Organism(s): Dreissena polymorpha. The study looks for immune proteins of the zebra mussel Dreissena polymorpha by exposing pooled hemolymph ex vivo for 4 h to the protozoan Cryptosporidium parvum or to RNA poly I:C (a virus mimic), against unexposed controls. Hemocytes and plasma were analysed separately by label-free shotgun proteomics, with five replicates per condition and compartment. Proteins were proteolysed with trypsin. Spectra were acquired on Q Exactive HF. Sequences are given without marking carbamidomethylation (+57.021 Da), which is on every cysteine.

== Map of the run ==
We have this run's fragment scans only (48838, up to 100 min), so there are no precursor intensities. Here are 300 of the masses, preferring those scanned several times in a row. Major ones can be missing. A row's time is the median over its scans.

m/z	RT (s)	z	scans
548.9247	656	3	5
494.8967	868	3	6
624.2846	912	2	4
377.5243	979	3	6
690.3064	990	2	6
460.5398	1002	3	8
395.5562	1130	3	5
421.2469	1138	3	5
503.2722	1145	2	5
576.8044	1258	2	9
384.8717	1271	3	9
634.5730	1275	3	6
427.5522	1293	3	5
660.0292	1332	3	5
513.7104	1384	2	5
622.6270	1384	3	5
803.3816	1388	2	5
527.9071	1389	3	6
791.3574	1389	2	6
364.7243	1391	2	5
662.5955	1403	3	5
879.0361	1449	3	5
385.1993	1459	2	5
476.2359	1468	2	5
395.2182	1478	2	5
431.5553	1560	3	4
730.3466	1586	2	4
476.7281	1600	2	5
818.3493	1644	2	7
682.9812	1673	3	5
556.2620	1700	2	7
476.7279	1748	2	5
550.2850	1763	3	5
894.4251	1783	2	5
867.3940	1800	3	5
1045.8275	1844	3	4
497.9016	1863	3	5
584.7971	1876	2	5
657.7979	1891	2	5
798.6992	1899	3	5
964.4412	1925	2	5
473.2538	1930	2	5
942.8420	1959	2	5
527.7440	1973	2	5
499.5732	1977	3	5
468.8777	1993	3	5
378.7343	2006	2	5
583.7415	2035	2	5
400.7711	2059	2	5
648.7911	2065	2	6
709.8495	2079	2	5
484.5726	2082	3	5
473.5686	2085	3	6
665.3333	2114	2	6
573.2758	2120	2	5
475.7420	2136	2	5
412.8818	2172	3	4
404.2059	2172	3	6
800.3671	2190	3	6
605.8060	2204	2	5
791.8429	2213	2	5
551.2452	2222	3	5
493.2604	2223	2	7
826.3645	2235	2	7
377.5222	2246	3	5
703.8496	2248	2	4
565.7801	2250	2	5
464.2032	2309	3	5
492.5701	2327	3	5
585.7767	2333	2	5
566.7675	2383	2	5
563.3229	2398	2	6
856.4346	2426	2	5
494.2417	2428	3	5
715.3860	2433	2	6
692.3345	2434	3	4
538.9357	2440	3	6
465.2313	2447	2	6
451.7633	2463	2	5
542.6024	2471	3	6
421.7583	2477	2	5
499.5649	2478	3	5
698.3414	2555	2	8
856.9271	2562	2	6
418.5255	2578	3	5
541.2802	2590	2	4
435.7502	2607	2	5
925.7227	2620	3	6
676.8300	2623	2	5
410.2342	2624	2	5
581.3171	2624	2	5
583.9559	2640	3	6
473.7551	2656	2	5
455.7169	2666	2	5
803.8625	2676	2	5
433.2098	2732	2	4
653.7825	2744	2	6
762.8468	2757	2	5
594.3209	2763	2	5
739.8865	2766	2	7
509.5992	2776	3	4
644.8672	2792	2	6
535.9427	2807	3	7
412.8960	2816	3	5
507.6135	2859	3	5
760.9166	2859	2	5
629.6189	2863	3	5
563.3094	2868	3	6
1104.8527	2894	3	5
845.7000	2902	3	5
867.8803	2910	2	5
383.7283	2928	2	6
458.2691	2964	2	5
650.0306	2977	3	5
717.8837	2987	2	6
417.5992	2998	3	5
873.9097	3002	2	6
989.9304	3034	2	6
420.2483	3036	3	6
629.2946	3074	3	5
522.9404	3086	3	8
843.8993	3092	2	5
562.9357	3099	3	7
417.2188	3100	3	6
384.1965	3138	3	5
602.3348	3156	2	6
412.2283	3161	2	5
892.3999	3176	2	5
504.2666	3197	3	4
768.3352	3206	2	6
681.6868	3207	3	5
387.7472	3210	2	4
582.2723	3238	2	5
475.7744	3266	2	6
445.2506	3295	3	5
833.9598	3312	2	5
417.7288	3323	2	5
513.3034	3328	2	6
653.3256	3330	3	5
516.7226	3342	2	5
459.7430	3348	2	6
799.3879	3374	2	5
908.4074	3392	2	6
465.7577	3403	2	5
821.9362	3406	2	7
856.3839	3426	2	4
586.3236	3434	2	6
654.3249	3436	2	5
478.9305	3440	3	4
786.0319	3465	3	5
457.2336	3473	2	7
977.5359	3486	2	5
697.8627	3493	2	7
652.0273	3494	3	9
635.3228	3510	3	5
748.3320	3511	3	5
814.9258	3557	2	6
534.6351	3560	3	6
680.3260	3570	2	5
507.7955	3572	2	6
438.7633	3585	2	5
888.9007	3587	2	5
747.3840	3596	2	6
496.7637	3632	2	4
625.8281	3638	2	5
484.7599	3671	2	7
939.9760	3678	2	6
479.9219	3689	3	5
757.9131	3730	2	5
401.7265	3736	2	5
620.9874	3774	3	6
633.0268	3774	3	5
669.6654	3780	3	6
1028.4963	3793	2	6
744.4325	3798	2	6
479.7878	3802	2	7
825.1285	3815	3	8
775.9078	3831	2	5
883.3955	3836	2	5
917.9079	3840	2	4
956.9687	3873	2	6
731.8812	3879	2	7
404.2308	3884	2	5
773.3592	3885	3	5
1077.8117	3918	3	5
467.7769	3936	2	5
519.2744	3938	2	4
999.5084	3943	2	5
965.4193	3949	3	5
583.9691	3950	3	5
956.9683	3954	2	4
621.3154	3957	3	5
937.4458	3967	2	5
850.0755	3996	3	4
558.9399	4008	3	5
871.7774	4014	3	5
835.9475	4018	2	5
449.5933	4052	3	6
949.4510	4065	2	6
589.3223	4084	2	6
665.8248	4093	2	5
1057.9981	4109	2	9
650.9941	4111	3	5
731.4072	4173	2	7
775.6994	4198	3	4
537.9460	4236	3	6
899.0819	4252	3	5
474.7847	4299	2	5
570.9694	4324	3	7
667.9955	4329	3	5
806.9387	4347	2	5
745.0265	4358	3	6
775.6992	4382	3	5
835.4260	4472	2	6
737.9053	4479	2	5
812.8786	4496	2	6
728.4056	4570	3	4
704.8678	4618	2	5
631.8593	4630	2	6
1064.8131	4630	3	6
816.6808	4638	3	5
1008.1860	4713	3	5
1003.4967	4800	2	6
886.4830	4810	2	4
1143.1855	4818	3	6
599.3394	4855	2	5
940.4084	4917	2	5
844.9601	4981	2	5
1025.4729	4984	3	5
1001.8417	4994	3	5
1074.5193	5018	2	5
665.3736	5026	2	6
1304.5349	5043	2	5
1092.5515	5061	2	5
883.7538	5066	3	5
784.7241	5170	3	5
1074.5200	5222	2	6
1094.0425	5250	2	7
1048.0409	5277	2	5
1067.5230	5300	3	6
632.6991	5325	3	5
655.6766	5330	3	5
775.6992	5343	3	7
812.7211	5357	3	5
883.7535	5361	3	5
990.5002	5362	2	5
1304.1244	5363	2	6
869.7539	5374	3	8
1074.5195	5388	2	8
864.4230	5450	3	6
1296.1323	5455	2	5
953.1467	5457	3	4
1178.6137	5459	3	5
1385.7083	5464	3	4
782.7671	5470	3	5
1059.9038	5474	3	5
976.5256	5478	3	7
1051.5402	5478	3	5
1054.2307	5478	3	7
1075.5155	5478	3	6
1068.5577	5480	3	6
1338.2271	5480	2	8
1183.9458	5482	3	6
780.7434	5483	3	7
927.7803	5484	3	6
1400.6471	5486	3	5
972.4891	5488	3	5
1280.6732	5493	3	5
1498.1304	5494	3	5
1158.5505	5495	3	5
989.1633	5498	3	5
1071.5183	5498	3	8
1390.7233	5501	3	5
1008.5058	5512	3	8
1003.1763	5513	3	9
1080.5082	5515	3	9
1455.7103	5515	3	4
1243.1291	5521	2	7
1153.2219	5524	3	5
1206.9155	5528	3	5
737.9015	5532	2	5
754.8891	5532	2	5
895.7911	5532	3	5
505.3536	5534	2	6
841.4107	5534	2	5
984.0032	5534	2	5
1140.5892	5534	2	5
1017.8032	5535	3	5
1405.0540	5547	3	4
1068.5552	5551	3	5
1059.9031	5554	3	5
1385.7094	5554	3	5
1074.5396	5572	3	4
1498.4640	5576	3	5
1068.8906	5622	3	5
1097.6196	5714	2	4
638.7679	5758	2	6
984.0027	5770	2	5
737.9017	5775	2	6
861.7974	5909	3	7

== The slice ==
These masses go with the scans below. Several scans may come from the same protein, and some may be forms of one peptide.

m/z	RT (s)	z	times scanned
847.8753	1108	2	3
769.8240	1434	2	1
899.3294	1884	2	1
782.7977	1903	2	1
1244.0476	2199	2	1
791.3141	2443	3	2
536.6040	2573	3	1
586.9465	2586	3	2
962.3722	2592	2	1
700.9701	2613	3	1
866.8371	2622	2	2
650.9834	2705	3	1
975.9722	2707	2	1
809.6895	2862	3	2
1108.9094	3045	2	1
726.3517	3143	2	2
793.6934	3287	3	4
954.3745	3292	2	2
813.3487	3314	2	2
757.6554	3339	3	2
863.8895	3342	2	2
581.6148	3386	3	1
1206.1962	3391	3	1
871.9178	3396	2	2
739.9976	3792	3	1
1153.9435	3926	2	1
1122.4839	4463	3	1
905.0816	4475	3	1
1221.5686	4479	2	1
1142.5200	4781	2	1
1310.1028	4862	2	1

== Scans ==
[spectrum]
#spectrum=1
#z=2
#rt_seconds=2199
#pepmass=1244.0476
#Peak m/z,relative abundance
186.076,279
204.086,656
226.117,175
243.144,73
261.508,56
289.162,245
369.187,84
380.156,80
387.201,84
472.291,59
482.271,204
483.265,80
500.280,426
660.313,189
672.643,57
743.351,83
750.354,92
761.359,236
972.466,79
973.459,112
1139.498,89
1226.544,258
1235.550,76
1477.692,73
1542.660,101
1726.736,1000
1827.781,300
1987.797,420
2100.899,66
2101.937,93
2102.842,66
Matched peaks: 289.162 y3, 750.354 y7, 1139.498 y10, 1226.544 y11, 1542.660 y14, 1726.736 y16, 1827.781 y17, 1987.797 y18, 2100.899 y19, 387.201 b4, 500.280 b5, 660.313 b6, 761.359 b7, 369.187 b4-18, 482.271 b5-18, 483.265 b5-17, 743.351 b7-18, 472.291 a5, 1235.550 precursor-17^2, 243.144 internal-NK
Best hit: GSNKLCTPSGCVSTCQSCTIGGR
Match confidence: fairly confident, 90%
Also possible: none

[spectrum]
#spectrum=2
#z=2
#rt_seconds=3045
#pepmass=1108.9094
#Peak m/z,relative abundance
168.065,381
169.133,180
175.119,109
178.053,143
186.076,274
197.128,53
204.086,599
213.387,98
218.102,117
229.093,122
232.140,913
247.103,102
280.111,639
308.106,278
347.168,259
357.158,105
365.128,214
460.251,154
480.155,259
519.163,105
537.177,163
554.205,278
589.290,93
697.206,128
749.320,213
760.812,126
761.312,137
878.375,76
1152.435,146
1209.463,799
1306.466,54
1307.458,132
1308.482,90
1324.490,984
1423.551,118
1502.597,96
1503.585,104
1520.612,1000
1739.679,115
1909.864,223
Matched peaks: 175.119 y1, 232.140 y2, 347.168 y3, 460.251 y4, 589.290 y5, 749.320 y6, 878.375 y7, 1152.435 y9, 1209.463 y10, 1324.490 y11, 1423.551 y12, 1520.612 y13, 760.812 y13^2, 308.106 b2, 365.128 b3, 480.155 b4, 537.177 b5, 697.206 b6, 1306.466 y11-18, 1307.458 y11-17, 1502.597 y13-18, 1503.585 y13-17, 519.163 b5-18, 280.111 a2, 169.133 internal-PV-28, 197.128 internal-PV, 357.158 internal-CPV, 761.312 y13^2 M+1
Best hit: CFGDGCPVN[Deamidated]GCNECEIDGR
Match confidence: confident, 99%
Also possible: none

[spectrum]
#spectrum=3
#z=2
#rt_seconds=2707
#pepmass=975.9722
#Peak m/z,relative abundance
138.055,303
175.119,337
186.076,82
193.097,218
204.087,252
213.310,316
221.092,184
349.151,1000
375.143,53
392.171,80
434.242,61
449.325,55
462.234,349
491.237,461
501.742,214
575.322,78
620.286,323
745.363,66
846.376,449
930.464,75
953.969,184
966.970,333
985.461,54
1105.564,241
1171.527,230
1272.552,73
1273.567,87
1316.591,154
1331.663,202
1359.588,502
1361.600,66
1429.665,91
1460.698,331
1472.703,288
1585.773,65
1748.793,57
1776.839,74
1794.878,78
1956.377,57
Matched peaks: 175.119 y1, 392.171 y3, 491.237 y4, 620.286 y5, 846.376 y7, 501.742 y8^2, 745.363 y13^2, 221.092 b2, 349.151 b3, 462.234 b4, 575.322 b5, 1105.564 b10, 1331.663 b12, 1460.698 b13, 1776.839 b16, 375.143 y3-17, 985.461 y8-17, 1171.527 y10-17, 1272.552 y11-17, 1359.588 y12-17, 1585.773 y14-17, 193.097 a2, 434.242 a4, 966.970 precursor-18^2
Best hit: GYQIISTGERPEEVGCR
Match confidence: confident, 99%
Also possible: none

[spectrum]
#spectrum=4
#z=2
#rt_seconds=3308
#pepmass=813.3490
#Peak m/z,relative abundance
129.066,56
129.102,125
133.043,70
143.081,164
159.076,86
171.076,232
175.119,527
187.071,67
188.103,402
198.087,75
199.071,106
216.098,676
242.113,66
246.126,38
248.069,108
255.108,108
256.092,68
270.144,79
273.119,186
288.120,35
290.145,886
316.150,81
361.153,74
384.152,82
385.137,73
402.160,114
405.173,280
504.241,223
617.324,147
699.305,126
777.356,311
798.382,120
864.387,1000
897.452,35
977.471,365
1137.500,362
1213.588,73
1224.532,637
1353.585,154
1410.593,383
Matched peaks: 175.119 y1, 290.145 y2, 405.173 y3, 504.241 y4, 617.324 y5, 777.356 y6, 864.387 y7, 977.471 y8, 1137.500 y9, 1224.532 y10, 1353.585 y11, 1410.593 y12, 216.098 b2, 273.119 b3, 402.160 b4, 198.087 b2-18, 199.071 b2-17, 255.108 b3-18, 256.092 b3-17, 384.152 b4-18, 385.137 b4-17, 188.103 a2, 159.076 internal-TG, 187.071 internal-GE, 248.069 internal-SC, 288.120 internal-TGE, 361.153 internal-SCL, 133.043 imm. C(cam)
Best hit: NTGESCLSCIVDDR
Match confidence: confident, 99%
Also possible: none

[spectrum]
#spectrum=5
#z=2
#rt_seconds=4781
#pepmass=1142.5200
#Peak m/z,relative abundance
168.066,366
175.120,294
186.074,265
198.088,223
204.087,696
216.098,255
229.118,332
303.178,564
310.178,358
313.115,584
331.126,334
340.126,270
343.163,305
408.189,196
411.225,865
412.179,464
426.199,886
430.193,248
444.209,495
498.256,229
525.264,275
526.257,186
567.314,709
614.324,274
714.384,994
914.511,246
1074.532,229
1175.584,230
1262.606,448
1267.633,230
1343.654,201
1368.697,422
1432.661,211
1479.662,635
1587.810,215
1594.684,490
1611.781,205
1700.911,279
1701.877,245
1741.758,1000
Matched peaks: 310.178 y2, 411.225 y3, 567.314 y5, 714.384 y6, 914.511 y8, 1074.532 y9, 1175.584 y10, 1262.606 y11, 1479.662 y13, 1594.684 y14, 1741.758 y15, 229.118 b2, 343.163 b3, 444.209 b4, 426.199 b4-18, 525.264 b5-18, 526.257 b5-17, 198.088 internal-NT-18, 216.098 internal-NT, 313.115 internal-DNT-18, 331.126 internal-DNT, 430.193 internal-DNTV
Best hit: IDNTVFDGCSTCSIFGVTYK
Match confidence: confident, 99%
Also possible: none

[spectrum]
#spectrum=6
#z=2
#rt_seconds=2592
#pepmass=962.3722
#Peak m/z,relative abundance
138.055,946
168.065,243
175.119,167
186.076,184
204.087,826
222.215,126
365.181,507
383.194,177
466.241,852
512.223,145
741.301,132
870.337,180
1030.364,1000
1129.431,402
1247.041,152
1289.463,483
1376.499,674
Matched peaks: 175.119 y1, 466.241 y4, 741.301 y6, 870.337 y7, 1030.364 y8, 1129.431 y9, 1289.463 y10, 1376.499 y11, 383.194 b4-18
Best hit: EGLTM[Oxidation]SCVCECDGAYR
Match confidence: confident, 99%
Also possible: none

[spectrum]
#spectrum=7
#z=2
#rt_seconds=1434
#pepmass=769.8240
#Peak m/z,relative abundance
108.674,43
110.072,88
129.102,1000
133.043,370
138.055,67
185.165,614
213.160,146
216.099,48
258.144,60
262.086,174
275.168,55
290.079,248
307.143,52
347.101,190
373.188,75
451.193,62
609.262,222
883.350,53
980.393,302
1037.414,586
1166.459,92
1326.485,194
Matched peaks: 307.143 y2, 451.193 y4, 609.262 y6, 883.350 y8, 980.393 y9, 1037.414 y10, 1166.459 y11, 1326.485 y12, 213.160 b2, 373.188 b3, 129.102 y1-18, 185.165 a2, 262.086 internal-CE-28, 290.079 internal-CE, 347.101 internal-CEG, 133.043 imm. C(cam)
Best hit: VICEGPNCGTSGCK
Match confidence: confident, 99%
Also possible: none

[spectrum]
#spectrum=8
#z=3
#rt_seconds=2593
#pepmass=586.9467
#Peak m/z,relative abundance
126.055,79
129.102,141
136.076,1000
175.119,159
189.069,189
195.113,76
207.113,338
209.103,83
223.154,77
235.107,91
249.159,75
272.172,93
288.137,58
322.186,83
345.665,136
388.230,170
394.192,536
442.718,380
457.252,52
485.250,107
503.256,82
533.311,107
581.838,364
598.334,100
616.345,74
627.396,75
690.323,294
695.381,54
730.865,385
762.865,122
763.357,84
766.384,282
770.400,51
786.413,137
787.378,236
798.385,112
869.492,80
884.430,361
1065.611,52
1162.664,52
Matched peaks: 175.119 y1, 388.230 y3, 503.256 y4, 616.345 y5, 762.865 y13^2, 798.385 y14^2, 235.107 b2, 485.250 y4-18, 598.334 y5-18, 730.865 y13-64^2, 766.384 y14-64^2, 207.113 a2, 136.076 imm. Y
Best hit: YAGNSRFEAM[Oxidation]IDNVR
Match confidence: fairly confident, 90%
Also possible: none

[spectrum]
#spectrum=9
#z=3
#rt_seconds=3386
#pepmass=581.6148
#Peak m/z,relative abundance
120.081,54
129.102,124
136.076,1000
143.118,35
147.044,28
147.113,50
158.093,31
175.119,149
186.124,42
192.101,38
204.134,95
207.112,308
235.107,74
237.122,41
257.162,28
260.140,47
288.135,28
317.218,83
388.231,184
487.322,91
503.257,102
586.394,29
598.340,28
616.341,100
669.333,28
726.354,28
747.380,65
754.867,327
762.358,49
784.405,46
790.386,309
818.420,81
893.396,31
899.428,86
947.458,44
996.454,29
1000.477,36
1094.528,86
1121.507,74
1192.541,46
Relative to scan 8, the neutral mass is about 16.00 Da lighter. Recurring here: that scan's b2, y1, y3, y4 and y5. Moved by the same mass, divided by the ion's charge: scan 8's y13^2 to 754.867, y14^2 to 790.386.
Matched peaks: 175.119 y1, 388.231 y3, 503.257 y4, 616.341 y5, 747.380 y6, 818.420 y7, 947.458 y8, 1094.528 y9, 669.333 y11^2, 726.354 y12^2, 754.867 y13^2, 790.386 y14^2, 235.107 b2, 996.454 b9, 158.093 y1-17, 257.162 y2-17, 207.112 a2, 120.081 imm. F, 136.076 imm. Y
Best hit: YAGNSRFEAMIDNVR
Match confidence: confident, 99%
Also possible: none

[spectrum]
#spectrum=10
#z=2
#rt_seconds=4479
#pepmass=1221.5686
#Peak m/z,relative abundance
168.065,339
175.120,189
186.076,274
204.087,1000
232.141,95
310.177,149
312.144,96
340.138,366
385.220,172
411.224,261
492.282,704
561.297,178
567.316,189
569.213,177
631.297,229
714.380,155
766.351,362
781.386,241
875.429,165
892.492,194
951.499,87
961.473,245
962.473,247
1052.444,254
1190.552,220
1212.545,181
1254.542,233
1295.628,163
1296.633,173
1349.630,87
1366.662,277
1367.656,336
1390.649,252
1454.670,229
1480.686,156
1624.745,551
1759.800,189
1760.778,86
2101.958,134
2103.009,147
Matched peaks: 310.177 y2, 411.224 y3, 567.316 y5, 714.380 y6, 385.220 b3, 961.473 b8, 492.282 y4-18, 962.473 b8 M+1
Best hit: RIDNTVFDGCSTCSIFGVTYK at M+2
Match confidence: fairly confident, 90%
Also possible: none

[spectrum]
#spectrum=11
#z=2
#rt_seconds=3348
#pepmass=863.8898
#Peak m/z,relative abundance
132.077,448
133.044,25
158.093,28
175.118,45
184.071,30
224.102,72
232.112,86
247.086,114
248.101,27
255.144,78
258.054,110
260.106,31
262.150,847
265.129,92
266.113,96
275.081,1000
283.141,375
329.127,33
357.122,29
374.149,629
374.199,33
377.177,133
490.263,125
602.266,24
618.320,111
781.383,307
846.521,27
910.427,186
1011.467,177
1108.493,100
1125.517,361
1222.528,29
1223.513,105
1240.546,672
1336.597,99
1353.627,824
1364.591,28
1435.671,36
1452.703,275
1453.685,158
Matched peaks: 175.118 y1, 262.150 y2, 377.177 y3, 490.263 y4, 618.320 y5, 781.383 y6, 910.427 y7, 1011.467 y8, 1125.517 y9, 1240.546 y10, 1353.627 y11, 1452.703 y12, 275.081 b2, 374.149 b3, 158.093 y1-17, 1108.493 y9-17, 1222.528 y10-18, 1223.513 y10-17, 1336.597 y11-17, 1435.671 y12-17, 258.054 b2-17, 357.122 b3-17, 247.086 a2, 232.112 internal-CV-28, 260.106 internal-CV, 133.044 imm. C(cam)
Best hit: NCVLDNTEYQLDSR
Match confidence: confident, 99%
Also possible: none

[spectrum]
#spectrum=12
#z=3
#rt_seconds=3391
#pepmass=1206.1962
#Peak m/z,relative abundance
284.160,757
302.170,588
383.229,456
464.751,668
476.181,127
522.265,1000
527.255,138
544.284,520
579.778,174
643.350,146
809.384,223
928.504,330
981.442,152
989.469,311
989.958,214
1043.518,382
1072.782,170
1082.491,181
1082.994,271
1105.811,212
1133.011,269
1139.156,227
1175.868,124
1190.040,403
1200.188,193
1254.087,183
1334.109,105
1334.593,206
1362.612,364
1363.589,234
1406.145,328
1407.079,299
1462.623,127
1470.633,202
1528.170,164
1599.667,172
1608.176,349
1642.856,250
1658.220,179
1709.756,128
Matched peaks: 544.284 y5, 643.350 y6, 928.504 y8, 464.751 y8^2, 1043.518 y9, 522.265 y9^2, 579.778 y10^2, 809.384 y14^2, 989.469 y17^2, 1082.491 y19^2, 1133.011 y20^2, 1190.040 y21^2, 1254.087 y22^2, 1334.109 y23^2, 1362.612 y24^2, 1406.145 y25^2, 1470.633 y26^2, 1528.170 y27^2, 1608.176 y28^2, 1139.156 y30^3, 302.170 b3, 527.255 y5-17, 1599.667 y28-17^2, 284.160 b3-18, 383.229 b4-18, 1200.188 precursor-17^3, 476.181 internal-TVCD, 1082.994 y19^2 M+1
Best hit: SITVCDESGCKNTGESCLSCIVDDREVPGNTR at M+1
Match confidence: confident, 99%
Also possible: none

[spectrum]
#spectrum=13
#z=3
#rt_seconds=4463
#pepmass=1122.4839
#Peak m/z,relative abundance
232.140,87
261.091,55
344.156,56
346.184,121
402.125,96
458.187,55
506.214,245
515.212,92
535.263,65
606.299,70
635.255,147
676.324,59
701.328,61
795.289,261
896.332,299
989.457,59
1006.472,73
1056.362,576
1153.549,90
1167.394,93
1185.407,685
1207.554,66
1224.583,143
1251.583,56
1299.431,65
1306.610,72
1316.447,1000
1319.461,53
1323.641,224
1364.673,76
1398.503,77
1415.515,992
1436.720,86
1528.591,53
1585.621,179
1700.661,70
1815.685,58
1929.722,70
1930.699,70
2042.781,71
Matched peaks: 232.140 y2, 346.184 y3, 506.214 y4, 635.255 y5, 795.289 y6, 896.332 y7, 1056.362 y8, 1185.407 y9, 1316.447 y10, 1415.515 y11, 1528.591 y12, 1585.621 y13, 1700.661 y14, 1815.685 y15, 1929.722 y16, 2042.781 y17, 535.263 b4, 606.299 b5, 1006.472 b9, 1153.549 b10, 1224.583 b11, 1323.641 b12, 1436.720 b13, 1167.394 y9-18, 1299.431 y10-17, 1398.503 y11-17, 989.457 b9-17, 1207.554 b11-17, 1306.610 b12-17, 261.091 internal-ME, 344.156 internal-NTQ, 402.125 internal-NDDG, 458.187 internal-LNDD
Best hit: GKWYAGNTQFAVLNDDGIVMECTCECNGR
Match confidence: confident, 99%
Also possible: none

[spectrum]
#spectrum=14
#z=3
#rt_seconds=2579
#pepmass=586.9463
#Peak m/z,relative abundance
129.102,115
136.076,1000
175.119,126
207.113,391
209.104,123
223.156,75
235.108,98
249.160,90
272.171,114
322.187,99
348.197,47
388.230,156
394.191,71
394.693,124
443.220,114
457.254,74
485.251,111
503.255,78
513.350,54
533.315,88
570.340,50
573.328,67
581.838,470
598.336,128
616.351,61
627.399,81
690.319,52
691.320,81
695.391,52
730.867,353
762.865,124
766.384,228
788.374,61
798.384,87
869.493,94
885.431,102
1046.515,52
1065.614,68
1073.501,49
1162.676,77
Same precursor as scan 8 and at about the same time. Shared peaks include scan 8's b2, y1, y3, y4, y13^2 and y14^2.
Matched peaks: 175.119 y1, 388.230 y3, 503.255 y4, 762.865 y13^2, 798.384 y14^2, 235.108 b2, 485.251 y4-18, 598.336 y5-18, 730.867 y13-64^2, 766.384 y14-64^2, 207.113 a2, 136.076 imm. Y
Best hit: YAGNSRFEAM[Oxidation]IDNVR
Match confidence: fairly confident, 90%
Also possible: none

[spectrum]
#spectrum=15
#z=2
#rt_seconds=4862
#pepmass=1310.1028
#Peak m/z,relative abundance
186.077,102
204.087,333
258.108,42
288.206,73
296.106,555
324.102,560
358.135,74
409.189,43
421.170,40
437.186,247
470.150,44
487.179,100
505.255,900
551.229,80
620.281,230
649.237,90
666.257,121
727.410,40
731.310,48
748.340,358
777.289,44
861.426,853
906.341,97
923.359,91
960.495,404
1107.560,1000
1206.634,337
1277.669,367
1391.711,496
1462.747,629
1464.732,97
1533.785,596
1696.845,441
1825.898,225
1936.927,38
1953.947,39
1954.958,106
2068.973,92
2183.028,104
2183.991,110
Matched peaks: 288.206 y2, 505.255 y4, 620.281 y5, 748.340 y6, 861.426 y7, 960.495 y8, 1107.560 y9, 1206.634 y10, 1277.669 y11, 1391.711 y12, 1462.747 y13, 1533.785 y14, 1696.845 y15, 1825.898 y16, 1953.947 y17, 2068.973 y18, 2183.028 y19, 324.102 b2, 437.186 b3, 551.229 b4, 666.257 b5, 923.359 b7, 731.310 y6-17, 1936.927 y17-17, 777.289 b6-17, 296.106 a2, 409.189 a3, 258.108 internal-QE, 358.135 internal-NDQ, 421.170 internal-QEY, 487.179 internal-NDQE
Best hit: CYINDQEYAANAVFVLQDGCLR
Match confidence: confident, 99%
Also possible: none

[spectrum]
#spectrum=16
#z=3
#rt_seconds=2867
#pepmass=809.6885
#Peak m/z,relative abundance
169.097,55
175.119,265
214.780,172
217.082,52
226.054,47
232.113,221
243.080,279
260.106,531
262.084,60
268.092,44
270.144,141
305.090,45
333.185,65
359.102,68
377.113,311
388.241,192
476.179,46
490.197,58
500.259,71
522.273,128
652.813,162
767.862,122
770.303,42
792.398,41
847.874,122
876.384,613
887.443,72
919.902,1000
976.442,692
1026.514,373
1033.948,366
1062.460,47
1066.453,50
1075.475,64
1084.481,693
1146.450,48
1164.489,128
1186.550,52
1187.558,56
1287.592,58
Matched peaks: 175.119 y1, 388.241 y3, 522.273 y9^2, 652.813 y11^2, 767.862 y13^2, 847.874 y14^2, 876.384 y15^2, 919.902 y16^2, 976.442 y17^2, 1033.948 y18^2, 1084.481 y19^2, 1164.489 y20^2, 260.106 b2, 476.179 b4, 500.259 y4-17, 1026.514 y9-17, 1186.550 y10-17, 1287.592 y11-17, 1075.475 y19-18^2, 232.113 a2, 217.082 internal-TD, 262.084 internal-CT, 305.090 internal-SGC, 359.102 internal-CTD-18, 377.113 internal-CTD, 490.197 internal-CTDL, 1187.558 y10-17 M+1
Best hit: VCTDLSGCTETCPGCVIEGRR
Match confidence: confident, 99%
Also possible: none

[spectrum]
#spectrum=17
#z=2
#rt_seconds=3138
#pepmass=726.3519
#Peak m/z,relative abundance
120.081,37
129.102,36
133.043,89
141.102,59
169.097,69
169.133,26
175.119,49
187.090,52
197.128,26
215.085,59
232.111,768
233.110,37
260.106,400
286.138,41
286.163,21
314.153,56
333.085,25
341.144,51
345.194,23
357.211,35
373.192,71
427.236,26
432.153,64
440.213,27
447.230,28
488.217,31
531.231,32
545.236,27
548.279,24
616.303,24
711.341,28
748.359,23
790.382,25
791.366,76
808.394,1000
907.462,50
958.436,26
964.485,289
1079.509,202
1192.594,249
Matched peaks: 175.119 y1, 447.230 y4, 548.279 y5, 711.341 y6, 808.394 y7, 907.462 y8, 964.485 y9, 1079.509 y10, 1192.594 y11, 260.106 b2, 373.192 b3, 488.217 b4, 545.236 b5, 790.382 y7-18, 791.366 y7-17, 133.043 a1, 232.111 a2, 345.194 a3, 169.133 internal-VP-28, 197.128 internal-VP, 286.138 internal-IDG
Best hit: CVIDGVPYTGNTR
Match confidence: confident, 99%
Also possible: none

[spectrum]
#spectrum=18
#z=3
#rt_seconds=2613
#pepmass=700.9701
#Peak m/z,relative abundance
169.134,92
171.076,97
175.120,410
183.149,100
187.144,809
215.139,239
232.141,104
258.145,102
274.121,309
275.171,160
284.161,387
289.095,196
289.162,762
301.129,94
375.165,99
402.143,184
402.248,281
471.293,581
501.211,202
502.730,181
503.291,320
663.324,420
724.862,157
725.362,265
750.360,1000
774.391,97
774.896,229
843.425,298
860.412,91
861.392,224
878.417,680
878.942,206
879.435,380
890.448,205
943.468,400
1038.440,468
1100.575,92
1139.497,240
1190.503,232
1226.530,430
Compared with scan 1, the neutral mass is about 386.19 Da lighter. The peaks in common include scan 1's y3, y7, y10 and y11. Moved by the same mass: scan 1's b6 to 274.121 (b2 here), b7 to 375.165 (b3 here).
Matched peaks: 175.120 y1, 232.141 y2, 289.162 y3, 402.248 y4, 503.291 y5, 663.324 y6, 750.360 y7, 878.417 y8, 1038.440 y9, 1139.497 y10, 1226.530 y11, 274.121 b2, 375.165 b3, 860.412 y8-18, 861.392 y8-17, 187.144 internal-TI-28, 215.139 internal-TI, 289.095 internal-CQ, 402.143 internal-PSGC, 501.211 internal-PSGCV
Best hit: LCTPSGCVSTCQSCTIGGR
Match confidence: confident, 99%
Also possible: none

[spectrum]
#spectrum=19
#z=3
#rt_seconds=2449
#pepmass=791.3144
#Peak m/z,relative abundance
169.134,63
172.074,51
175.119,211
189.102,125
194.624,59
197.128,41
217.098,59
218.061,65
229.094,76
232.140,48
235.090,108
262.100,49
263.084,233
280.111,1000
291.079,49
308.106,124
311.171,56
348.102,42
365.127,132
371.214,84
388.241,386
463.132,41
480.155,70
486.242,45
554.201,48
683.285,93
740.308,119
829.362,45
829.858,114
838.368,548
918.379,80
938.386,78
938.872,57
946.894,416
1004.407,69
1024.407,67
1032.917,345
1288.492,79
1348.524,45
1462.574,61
Against scan 2, this peptide measures about 155.12 Da heavier. Recurring here: scan 2's b2, b3, b4 and y1. Moved by the same mass, divided by the ion's charge: scan 2's y13^2 to 838.368 (y14^2 here).
Matched peaks: 175.119 y1, 388.241 y3, 194.624 y3^2, 683.285 y11^2, 740.308 y12^2, 838.368 y14^2, 918.379 y15^2, 946.894 y16^2, 1004.407 y17^2, 1032.917 y18^2, 308.106 b2, 365.127 b3, 480.155 b4, 371.214 y3-17, 486.242 y4-17, 1462.574 y12-17, 829.362 y14-18^2, 829.858 y14-17^2, 938.386 y16-17^2, 1024.407 y18-17^2, 280.111 a2, 169.134 internal-PV-28, 197.128 internal-PV, 218.061 internal-GC, 311.171 internal-PVN
Best hit: CFGDGCPVNGCNECEIDGRR
Match confidence: fairly confident, 90%
Also possible: none

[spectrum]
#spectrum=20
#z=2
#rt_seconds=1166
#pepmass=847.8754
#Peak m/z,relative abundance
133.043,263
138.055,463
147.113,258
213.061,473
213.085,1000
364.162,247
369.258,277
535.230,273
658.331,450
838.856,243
Matched peaks: 147.113 y1, 364.162 y3, 369.258 b3, 658.331 b5, 535.230 b9-17^2, 838.856 precursor-18^2, 133.043 imm. C(cam)
Best hit: RVICEGPNCGTSGCK
Match confidence: fairly confident, 90%
Also possible: none

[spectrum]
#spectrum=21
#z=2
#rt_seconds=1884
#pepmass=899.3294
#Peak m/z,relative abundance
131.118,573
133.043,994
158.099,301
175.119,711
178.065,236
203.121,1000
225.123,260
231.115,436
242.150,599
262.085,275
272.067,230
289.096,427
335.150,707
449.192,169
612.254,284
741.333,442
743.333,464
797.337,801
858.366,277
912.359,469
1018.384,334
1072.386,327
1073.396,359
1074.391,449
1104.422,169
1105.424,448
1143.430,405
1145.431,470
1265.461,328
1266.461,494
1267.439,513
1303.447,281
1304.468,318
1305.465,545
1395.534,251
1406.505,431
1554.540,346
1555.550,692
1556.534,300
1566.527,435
Matched peaks: 175.119 y1, 335.150 y2, 449.192 y3, 612.254 y4, 797.337 y6, 912.359 y7, 1072.386 y8, 1143.430 y9, 1303.447 y10, 231.115 b2, 203.121 a2, 133.043 imm. C(cam), 1073.396 y8 M+1, 1074.391 y8 M+2
Best hit: MVCTCACDGQYNCR at M+3
Match confidence: confident, 99%
Also possible: none

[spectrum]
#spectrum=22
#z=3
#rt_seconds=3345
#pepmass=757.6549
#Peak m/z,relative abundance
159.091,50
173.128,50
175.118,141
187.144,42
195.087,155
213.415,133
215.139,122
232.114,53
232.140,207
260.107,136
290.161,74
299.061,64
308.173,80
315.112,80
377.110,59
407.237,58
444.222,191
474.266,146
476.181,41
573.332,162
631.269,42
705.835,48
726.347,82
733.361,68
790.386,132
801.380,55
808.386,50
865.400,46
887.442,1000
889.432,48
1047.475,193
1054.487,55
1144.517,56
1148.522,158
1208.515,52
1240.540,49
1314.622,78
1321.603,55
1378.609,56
Relative to scan 16, the neutral mass is about 156.10 Da lighter. Shared peaks include that scan's b2, b4 and y1. Shifted by that mass, divided by the ion's charge: scan 16's y3 to 232.140 (y2 here), y9^2 to 444.222 (y8^2 here).
Matched peaks: 175.118 y1, 232.140 y2, 474.266 y4, 573.332 y5, 733.361 y6, 790.386 y7, 887.442 y8, 444.222 y8^2, 1047.475 y9, 1148.522 y10, 1378.609 y12, 260.107 b2, 476.181 b4, 232.114 a2, 315.112 internal-CPG, 377.110 internal-CTD
Best hit: VCTDLSGCTETCPGCVIEGR
Match confidence: confident, 99%
Also possible: none

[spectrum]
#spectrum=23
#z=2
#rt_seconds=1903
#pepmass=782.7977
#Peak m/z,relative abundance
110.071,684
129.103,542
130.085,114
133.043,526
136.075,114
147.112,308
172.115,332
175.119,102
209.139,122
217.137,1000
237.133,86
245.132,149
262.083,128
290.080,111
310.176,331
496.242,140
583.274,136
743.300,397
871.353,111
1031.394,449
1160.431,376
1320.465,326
Matched peaks: 147.112 y1, 310.176 y2, 496.242 y4, 583.274 y5, 743.300 y6, 871.353 y7, 1031.394 y8, 1160.431 y9, 1320.465 y10, 245.132 b2, 129.103 y1-18, 130.085 y1-17, 217.137 a2, 262.083 internal-CE-28, 290.080 internal-CE, 133.043 imm. C(cam), 136.075 imm. Y
Best hit: MLCECQCSGEYK
Match confidence: confident, 99%
Also possible: none

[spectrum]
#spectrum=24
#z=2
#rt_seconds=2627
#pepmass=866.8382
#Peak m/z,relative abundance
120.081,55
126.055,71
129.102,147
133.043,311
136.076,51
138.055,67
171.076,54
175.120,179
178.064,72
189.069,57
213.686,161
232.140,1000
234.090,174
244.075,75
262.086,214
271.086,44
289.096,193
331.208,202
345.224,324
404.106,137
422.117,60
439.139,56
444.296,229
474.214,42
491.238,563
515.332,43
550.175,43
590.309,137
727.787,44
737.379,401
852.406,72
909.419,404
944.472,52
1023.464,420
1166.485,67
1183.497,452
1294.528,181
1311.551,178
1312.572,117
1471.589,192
Matched peaks: 175.120 y1, 232.140 y2, 331.208 y3, 491.238 y4, 590.309 y5, 737.379 y6, 852.406 y7, 909.419 y8, 1023.464 y9, 1183.497 y10, 1311.551 y11, 1471.589 y12, 262.086 b2, 422.117 b3, 550.175 b4, 474.214 y4-17, 1166.485 y10-17, 1294.528 y11-17, 727.787 y12-17^2, 244.075 b2-18, 404.106 b3-18, 133.043 a1, 234.090 a2, 289.096 internal-CQ, 120.081 imm. F
Best hit: CTCQCNGDFVCVGR
Match confidence: confident, 99%
Also possible: none

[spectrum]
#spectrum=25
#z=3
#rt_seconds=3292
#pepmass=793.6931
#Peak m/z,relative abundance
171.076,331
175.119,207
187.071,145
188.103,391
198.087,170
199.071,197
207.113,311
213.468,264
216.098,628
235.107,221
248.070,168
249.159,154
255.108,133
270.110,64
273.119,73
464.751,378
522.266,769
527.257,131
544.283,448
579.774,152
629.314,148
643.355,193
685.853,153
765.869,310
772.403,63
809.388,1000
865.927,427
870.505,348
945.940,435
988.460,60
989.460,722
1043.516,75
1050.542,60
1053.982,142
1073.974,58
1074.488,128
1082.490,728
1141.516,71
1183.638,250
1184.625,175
Against scan 4, the neutral mass is about 753.37 Da heavier. Shared peaks include that scan's b2, b3 and y1. Shifted by that mass: that scan's y2 to 1043.516 (y9 here).
Matched peaks: 175.119 y1, 544.283 y5, 643.355 y6, 772.403 y7, 464.751 y8^2, 1043.516 y9, 522.266 y9^2, 579.774 y10^2, 629.314 y11^2, 685.853 y12^2, 765.869 y13^2, 809.388 y14^2, 865.927 y15^2, 945.940 y16^2, 989.460 y17^2, 1053.982 y18^2, 1082.490 y19^2, 216.098 b2, 273.119 b3, 527.257 y5-17, 1141.516 y10-17, 1073.974 y19-17^2, 198.087 b2-18, 199.071 b2-17, 255.108 b3-18, 188.103 a2, 187.071 internal-GE, 248.070 internal-SC
Best hit: NTGESCLSCIVDDREVPGNTR
Match confidence: confident, 99%
Also possible: none

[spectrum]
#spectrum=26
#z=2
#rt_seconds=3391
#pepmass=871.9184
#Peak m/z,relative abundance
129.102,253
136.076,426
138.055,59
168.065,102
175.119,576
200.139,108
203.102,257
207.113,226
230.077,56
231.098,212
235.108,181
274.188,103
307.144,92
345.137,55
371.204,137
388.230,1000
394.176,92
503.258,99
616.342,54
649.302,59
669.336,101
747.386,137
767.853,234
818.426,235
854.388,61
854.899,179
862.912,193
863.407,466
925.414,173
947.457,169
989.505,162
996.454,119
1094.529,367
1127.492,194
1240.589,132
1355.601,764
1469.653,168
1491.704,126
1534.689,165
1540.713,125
The same neutral mass as scan 9, in a different charge state and at about the same time. The peaks in common include scan 9's y3, y4, y5, y6, y7, y8, y9 and y11^2.
Matched peaks: 175.119 y1, 274.188 y2, 388.230 y3, 503.258 y4, 616.342 y5, 747.386 y6, 818.426 y7, 947.457 y8, 1094.529 y9, 669.336 y11^2, 235.108 b2, 649.302 b6, 925.414 b8, 996.454 b9, 1127.492 b10, 1240.589 b11, 1355.601 b12, 1469.653 b13, 371.204 y3-17, 1491.704 y13-17, 207.113 a2, 862.912 precursor-18^2, 863.407 precursor-17^2, 230.077 internal-DN, 136.076 imm. Y
Best hit: YAGNSRFEAMIDNVR
Match confidence: confident, 99%
Also possible: none

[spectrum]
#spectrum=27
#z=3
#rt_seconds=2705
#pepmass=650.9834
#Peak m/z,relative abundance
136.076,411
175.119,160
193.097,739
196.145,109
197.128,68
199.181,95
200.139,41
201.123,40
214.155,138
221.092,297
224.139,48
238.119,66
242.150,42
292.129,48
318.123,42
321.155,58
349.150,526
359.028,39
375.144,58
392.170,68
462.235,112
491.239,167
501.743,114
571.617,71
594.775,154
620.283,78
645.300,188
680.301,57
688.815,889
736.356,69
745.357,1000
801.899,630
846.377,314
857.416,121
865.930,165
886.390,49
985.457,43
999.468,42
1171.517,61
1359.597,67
Same neutral mass as scan 3, at another charge and at about the same time. Recurring here: that scan's b4, y1, y3, y4, y5, y7, y8^2 and y13^2.
Matched peaks: 175.119 y1, 392.170 y3, 491.239 y4, 620.283 y5, 846.377 y7, 501.743 y8^2, 594.775 y10^2, 645.300 y11^2, 688.815 y12^2, 745.357 y13^2, 801.899 y14^2, 865.930 y15^2, 221.092 b2, 349.150 b3, 462.235 b4, 318.123 y2-17, 375.144 y3-17, 985.457 y8-17, 1171.517 y10-17, 1359.597 y12-17, 680.301 y12-17^2, 736.356 y13-18^2, 857.416 y15-17^2, 193.097 a2, 321.155 a3, 201.123 internal-IS, 214.155 internal-QI-28, 242.150 internal-QI, 292.129 internal-YQ, 136.076 imm. Y
Best hit: GYQIISTGERPEEVGCR
Match confidence: confident, 99%
Also possible: none

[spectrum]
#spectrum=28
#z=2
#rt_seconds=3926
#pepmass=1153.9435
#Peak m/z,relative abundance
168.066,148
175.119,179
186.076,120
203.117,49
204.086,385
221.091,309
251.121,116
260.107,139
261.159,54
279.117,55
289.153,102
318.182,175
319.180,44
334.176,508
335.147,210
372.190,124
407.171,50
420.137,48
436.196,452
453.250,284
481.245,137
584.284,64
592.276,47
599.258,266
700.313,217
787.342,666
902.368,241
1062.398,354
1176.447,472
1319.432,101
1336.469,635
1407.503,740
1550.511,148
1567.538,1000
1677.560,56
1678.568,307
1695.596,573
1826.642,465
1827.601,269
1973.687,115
Matched peaks: 175.119 y1, 335.147 y2, 436.196 y3, 599.258 y4, 700.313 y5, 787.342 y6, 902.368 y7, 1062.398 y8, 1176.447 y9, 1336.469 y10, 1407.503 y11, 1567.538 y12, 1695.596 y13, 1826.642 y14, 1973.687 y15, 221.091 b2, 334.176 b3, 481.245 b4, 1319.432 y10-17, 1550.511 y12-17, 1678.568 y13-17, 453.250 a4, 251.121 internal-FM-28, 260.107 internal-MQ, 261.159 internal-LF, 279.117 internal-FM, 318.182 internal-GLF, 407.171 internal-FMQ, 420.137 internal-MQC
Best hit: YGLFMQCACNCDSTYTCR
Match confidence: confident, 99%
Also possible: none

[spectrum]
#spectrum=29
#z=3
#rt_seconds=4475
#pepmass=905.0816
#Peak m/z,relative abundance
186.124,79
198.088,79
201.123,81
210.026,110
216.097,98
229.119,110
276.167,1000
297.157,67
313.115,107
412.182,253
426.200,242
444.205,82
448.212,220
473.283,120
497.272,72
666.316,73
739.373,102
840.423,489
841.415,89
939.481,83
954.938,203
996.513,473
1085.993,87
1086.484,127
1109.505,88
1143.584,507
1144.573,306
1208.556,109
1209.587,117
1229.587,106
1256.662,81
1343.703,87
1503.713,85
Against scan 5, the neutral mass is about 429.20 Da heavier. Recurring here: scan 5's b2 and b4. Moved by the same mass: that scan's y2 to 739.373 (y6 here), y3 to 840.423 (y7 here), y5 to 996.513 (y9 here), y6 to 1143.584 (y10 here), y8 to 1343.703 (y12 here).
Matched peaks: 276.167 y2, 448.212 y4, 739.373 y6, 840.423 y7, 939.481 y8, 996.513 y9, 1143.584 y10, 1256.662 y11, 1343.703 y12, 1503.713 y13, 954.938 y17^2, 1085.993 y19^2, 229.119 b2, 444.205 b4, 216.097 y4-17^2, 426.200 b4-18, 201.123 a2, 186.124 internal-KG
Best hit: IDNTVFDGCSTCSIFGVTYKGDTR
Match confidence: confident, 99%
Also possible: none

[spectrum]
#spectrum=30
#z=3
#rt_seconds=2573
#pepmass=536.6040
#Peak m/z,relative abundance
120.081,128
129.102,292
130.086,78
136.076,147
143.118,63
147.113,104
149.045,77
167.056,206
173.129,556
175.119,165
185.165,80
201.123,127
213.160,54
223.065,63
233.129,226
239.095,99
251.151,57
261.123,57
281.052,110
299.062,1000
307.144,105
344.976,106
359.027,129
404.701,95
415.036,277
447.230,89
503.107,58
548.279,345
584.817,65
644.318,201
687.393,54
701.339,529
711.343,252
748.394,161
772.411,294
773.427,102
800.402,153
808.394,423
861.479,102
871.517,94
Relative to scan 17, the neutral mass is about 156.10 Da heavier. The peaks in common include scan 17's y1, y4, y5, y6 and y7. Shifted by that mass: scan 17's b4 to 644.318 (b5 here), b5 to 701.339 (b6 here).
Matched peaks: 175.119 y1, 447.230 y4, 548.279 y5, 711.343 y6, 808.394 y7, 404.701 y7^2, 644.318 b5, 701.339 b6, 800.402 b7, 772.411 a7, 136.076 imm. Y
Best hit: RCVIDGVPYTGNTR
Match confidence: confident, 99%
Also possible: none

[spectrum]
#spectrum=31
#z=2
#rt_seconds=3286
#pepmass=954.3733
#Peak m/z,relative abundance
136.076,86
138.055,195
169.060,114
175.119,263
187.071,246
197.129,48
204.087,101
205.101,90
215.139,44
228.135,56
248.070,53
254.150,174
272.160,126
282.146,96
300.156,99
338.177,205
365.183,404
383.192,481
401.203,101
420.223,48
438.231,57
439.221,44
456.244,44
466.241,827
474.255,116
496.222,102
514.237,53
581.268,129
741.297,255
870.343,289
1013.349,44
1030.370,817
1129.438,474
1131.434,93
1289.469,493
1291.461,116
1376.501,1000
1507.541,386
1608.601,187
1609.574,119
Compared with scan 6, the neutral mass is about 16.00 Da lighter. Shared peaks include scan 6's y1, y4, y6, y7, y8, y9, y10 and y11.
Matched peaks: 175.119 y1, 466.241 y4, 581.268 y5, 741.297 y6, 870.343 y7, 1030.370 y8, 1129.438 y9, 1289.469 y10, 1376.501 y11, 1507.541 y12, 1608.601 y13, 187.071 b2, 300.156 b3, 401.203 b4, 1013.349 y8-17, 169.060 b2-18, 282.146 b3-18, 383.192 b4-18, 514.237 b5-18, 272.160 a3, 197.129 internal-LT-18, 215.139 internal-LT, 248.070 internal-SC, 136.076 imm. Y
Best hit: EGLTMSCVCECDGAYR
Match confidence: confident, 99%
Also possible: none

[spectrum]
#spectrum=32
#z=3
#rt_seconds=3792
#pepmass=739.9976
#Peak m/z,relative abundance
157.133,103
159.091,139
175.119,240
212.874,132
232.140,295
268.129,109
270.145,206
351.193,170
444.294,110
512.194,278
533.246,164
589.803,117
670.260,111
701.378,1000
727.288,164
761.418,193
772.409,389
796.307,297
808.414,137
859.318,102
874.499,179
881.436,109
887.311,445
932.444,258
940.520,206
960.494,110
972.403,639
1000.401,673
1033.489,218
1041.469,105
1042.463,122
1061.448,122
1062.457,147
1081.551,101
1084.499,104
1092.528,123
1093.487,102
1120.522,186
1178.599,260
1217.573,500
Matched peaks: 175.119 y1, 232.140 y2, 881.436 y8, 1041.469 y9, 1061.448 b9, 1042.463 y9 M+1, 1062.457 b9 M+1
Best hit: RCTPTACVDICFACSIAGR at M+3
Match confidence: leaning, 65%
Also possible: none

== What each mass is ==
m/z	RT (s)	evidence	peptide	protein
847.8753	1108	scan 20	RVICEGPNCGTSGCK	Uncharacterized protein (A0A9D4RH80)
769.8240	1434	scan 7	VICEGPNCGTSGCK	Uncharacterized protein (A0A9D4RH80)
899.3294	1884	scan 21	MVCTCACDGQYNCR at M+3	Uncharacterized protein (A0A9D4RH80)
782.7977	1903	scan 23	MLCECQCSGEYK	Uncharacterized protein (A0A9D4RH80)
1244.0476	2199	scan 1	GSNKLCTPSGCVSTCQSCTIGGR	Uncharacterized protein (A0A9D4RH80)
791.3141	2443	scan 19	CFGDGCPVNGCNECEIDGRR	Uncharacterized protein (A0A9D4RH80)
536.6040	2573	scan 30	RCVIDGVPYTGNTR	Uncharacterized protein (A0A9D4RH80)
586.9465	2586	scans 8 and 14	YAGNSRFEAM[Oxidation]IDNVR	Uncharacterized protein (A0A9D4RH80)
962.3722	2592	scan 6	EGLTM[Oxidation]SCVCECDGAYR	Uncharacterized protein (A0A9D4RH80)
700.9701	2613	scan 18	LCTPSGCVSTCQSCTIGGR	Uncharacterized protein (A0A9D4RH80)
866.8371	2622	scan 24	CTCQCNGDFVCVGR	Uncharacterized protein (A0A9D4RH80)
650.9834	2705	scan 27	GYQIISTGERPEEVGCR	Uncharacterized protein (A0A9D4RH80)
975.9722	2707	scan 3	GYQIISTGERPEEVGCR	Uncharacterized protein (A0A9D4RH80)
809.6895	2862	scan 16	VCTDLSGCTETCPGCVIEGRR	Uncharacterized protein (A0A9D4RH80)
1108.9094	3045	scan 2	CFGDGCPVN[Deamidated]GCNECEIDGR	Uncharacterized protein (A0A9D4RH80)
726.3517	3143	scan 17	CVIDGVPYTGNTR	Uncharacterized protein (A0A9D4RH80)
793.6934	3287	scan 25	NTGESCLSCIVDDREVPGNTR	Uncharacterized protein (A0A9D4RH80)
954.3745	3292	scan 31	EGLTMSCVCECDGAYR	Uncharacterized protein (A0A9D4RH80)
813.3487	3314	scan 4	NTGESCLSCIVDDR	Uncharacterized protein (A0A9D4RH80)
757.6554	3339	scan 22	VCTDLSGCTETCPGCVIEGR	Uncharacterized protein (A0A9D4RH80)
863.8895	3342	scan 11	NCVLDNTEYQLDSR	Uncharacterized protein (A0A9D4RH80)
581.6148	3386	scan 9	YAGNSRFEAMIDNVR	Uncharacterized protein (A0A9D4RH80)
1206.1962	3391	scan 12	SITVCDESGCKNTGESCLSCIVDDREVPGNTR at M+1	Uncharacterized protein (A0A9D4RH80)
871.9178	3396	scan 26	YAGNSRFEAMIDNVR	Uncharacterized protein (A0A9D4RH80)
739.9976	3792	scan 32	RCTPTACVDICFACSIAGR at M+3 (uncertain)	Uncharacterized protein (A0A9D4RH80), if the peptide is right
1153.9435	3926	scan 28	YGLFMQCACNCDSTYTCR	Uncharacterized protein (A0A9D4RH80)
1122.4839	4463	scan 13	GKWYAGNTQFAVLNDDGIVMECTCECNGR	Uncharacterized protein (A0A9D4RH80)
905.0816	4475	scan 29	IDNTVFDGCSTCSIFGVTYKGDTR	Uncharacterized protein (A0A9D4RH80)
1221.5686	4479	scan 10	RIDNTVFDGCSTCSIFGVTYK at M+2	Uncharacterized protein (A0A9D4RH80)
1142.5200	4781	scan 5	IDNTVFDGCSTCSIFGVTYK	Uncharacterized protein (A0A9D4RH80)
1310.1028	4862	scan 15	CYINDQEYAANAVFVLQDGCLR	Uncharacterized protein (A0A9D4RH80)

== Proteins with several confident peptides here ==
- Scans 1, 2, 3, 4, 5, 6, 7, 8, 9, 10, 11, 12, 13, 14, 15, 16, 17, 18, 19, 20, 21, 22, 23, 24, 25, 26, 27, 28, 29, 30 and 31: 26 peptides of Uncharacterized protein (DPMN_031324, A0A9D4RH80). These scans cover residues 1831-1853, 1944-1964, 2003-2037, 2078-2106, 2114-2145, 2171-2199, 2242-2255, 2261-2276, 2316-2329, 2370-2404, 2474-2512, 2522-2533 and 2663-2684 of its 3067 residues. Scan 32 may belong here too.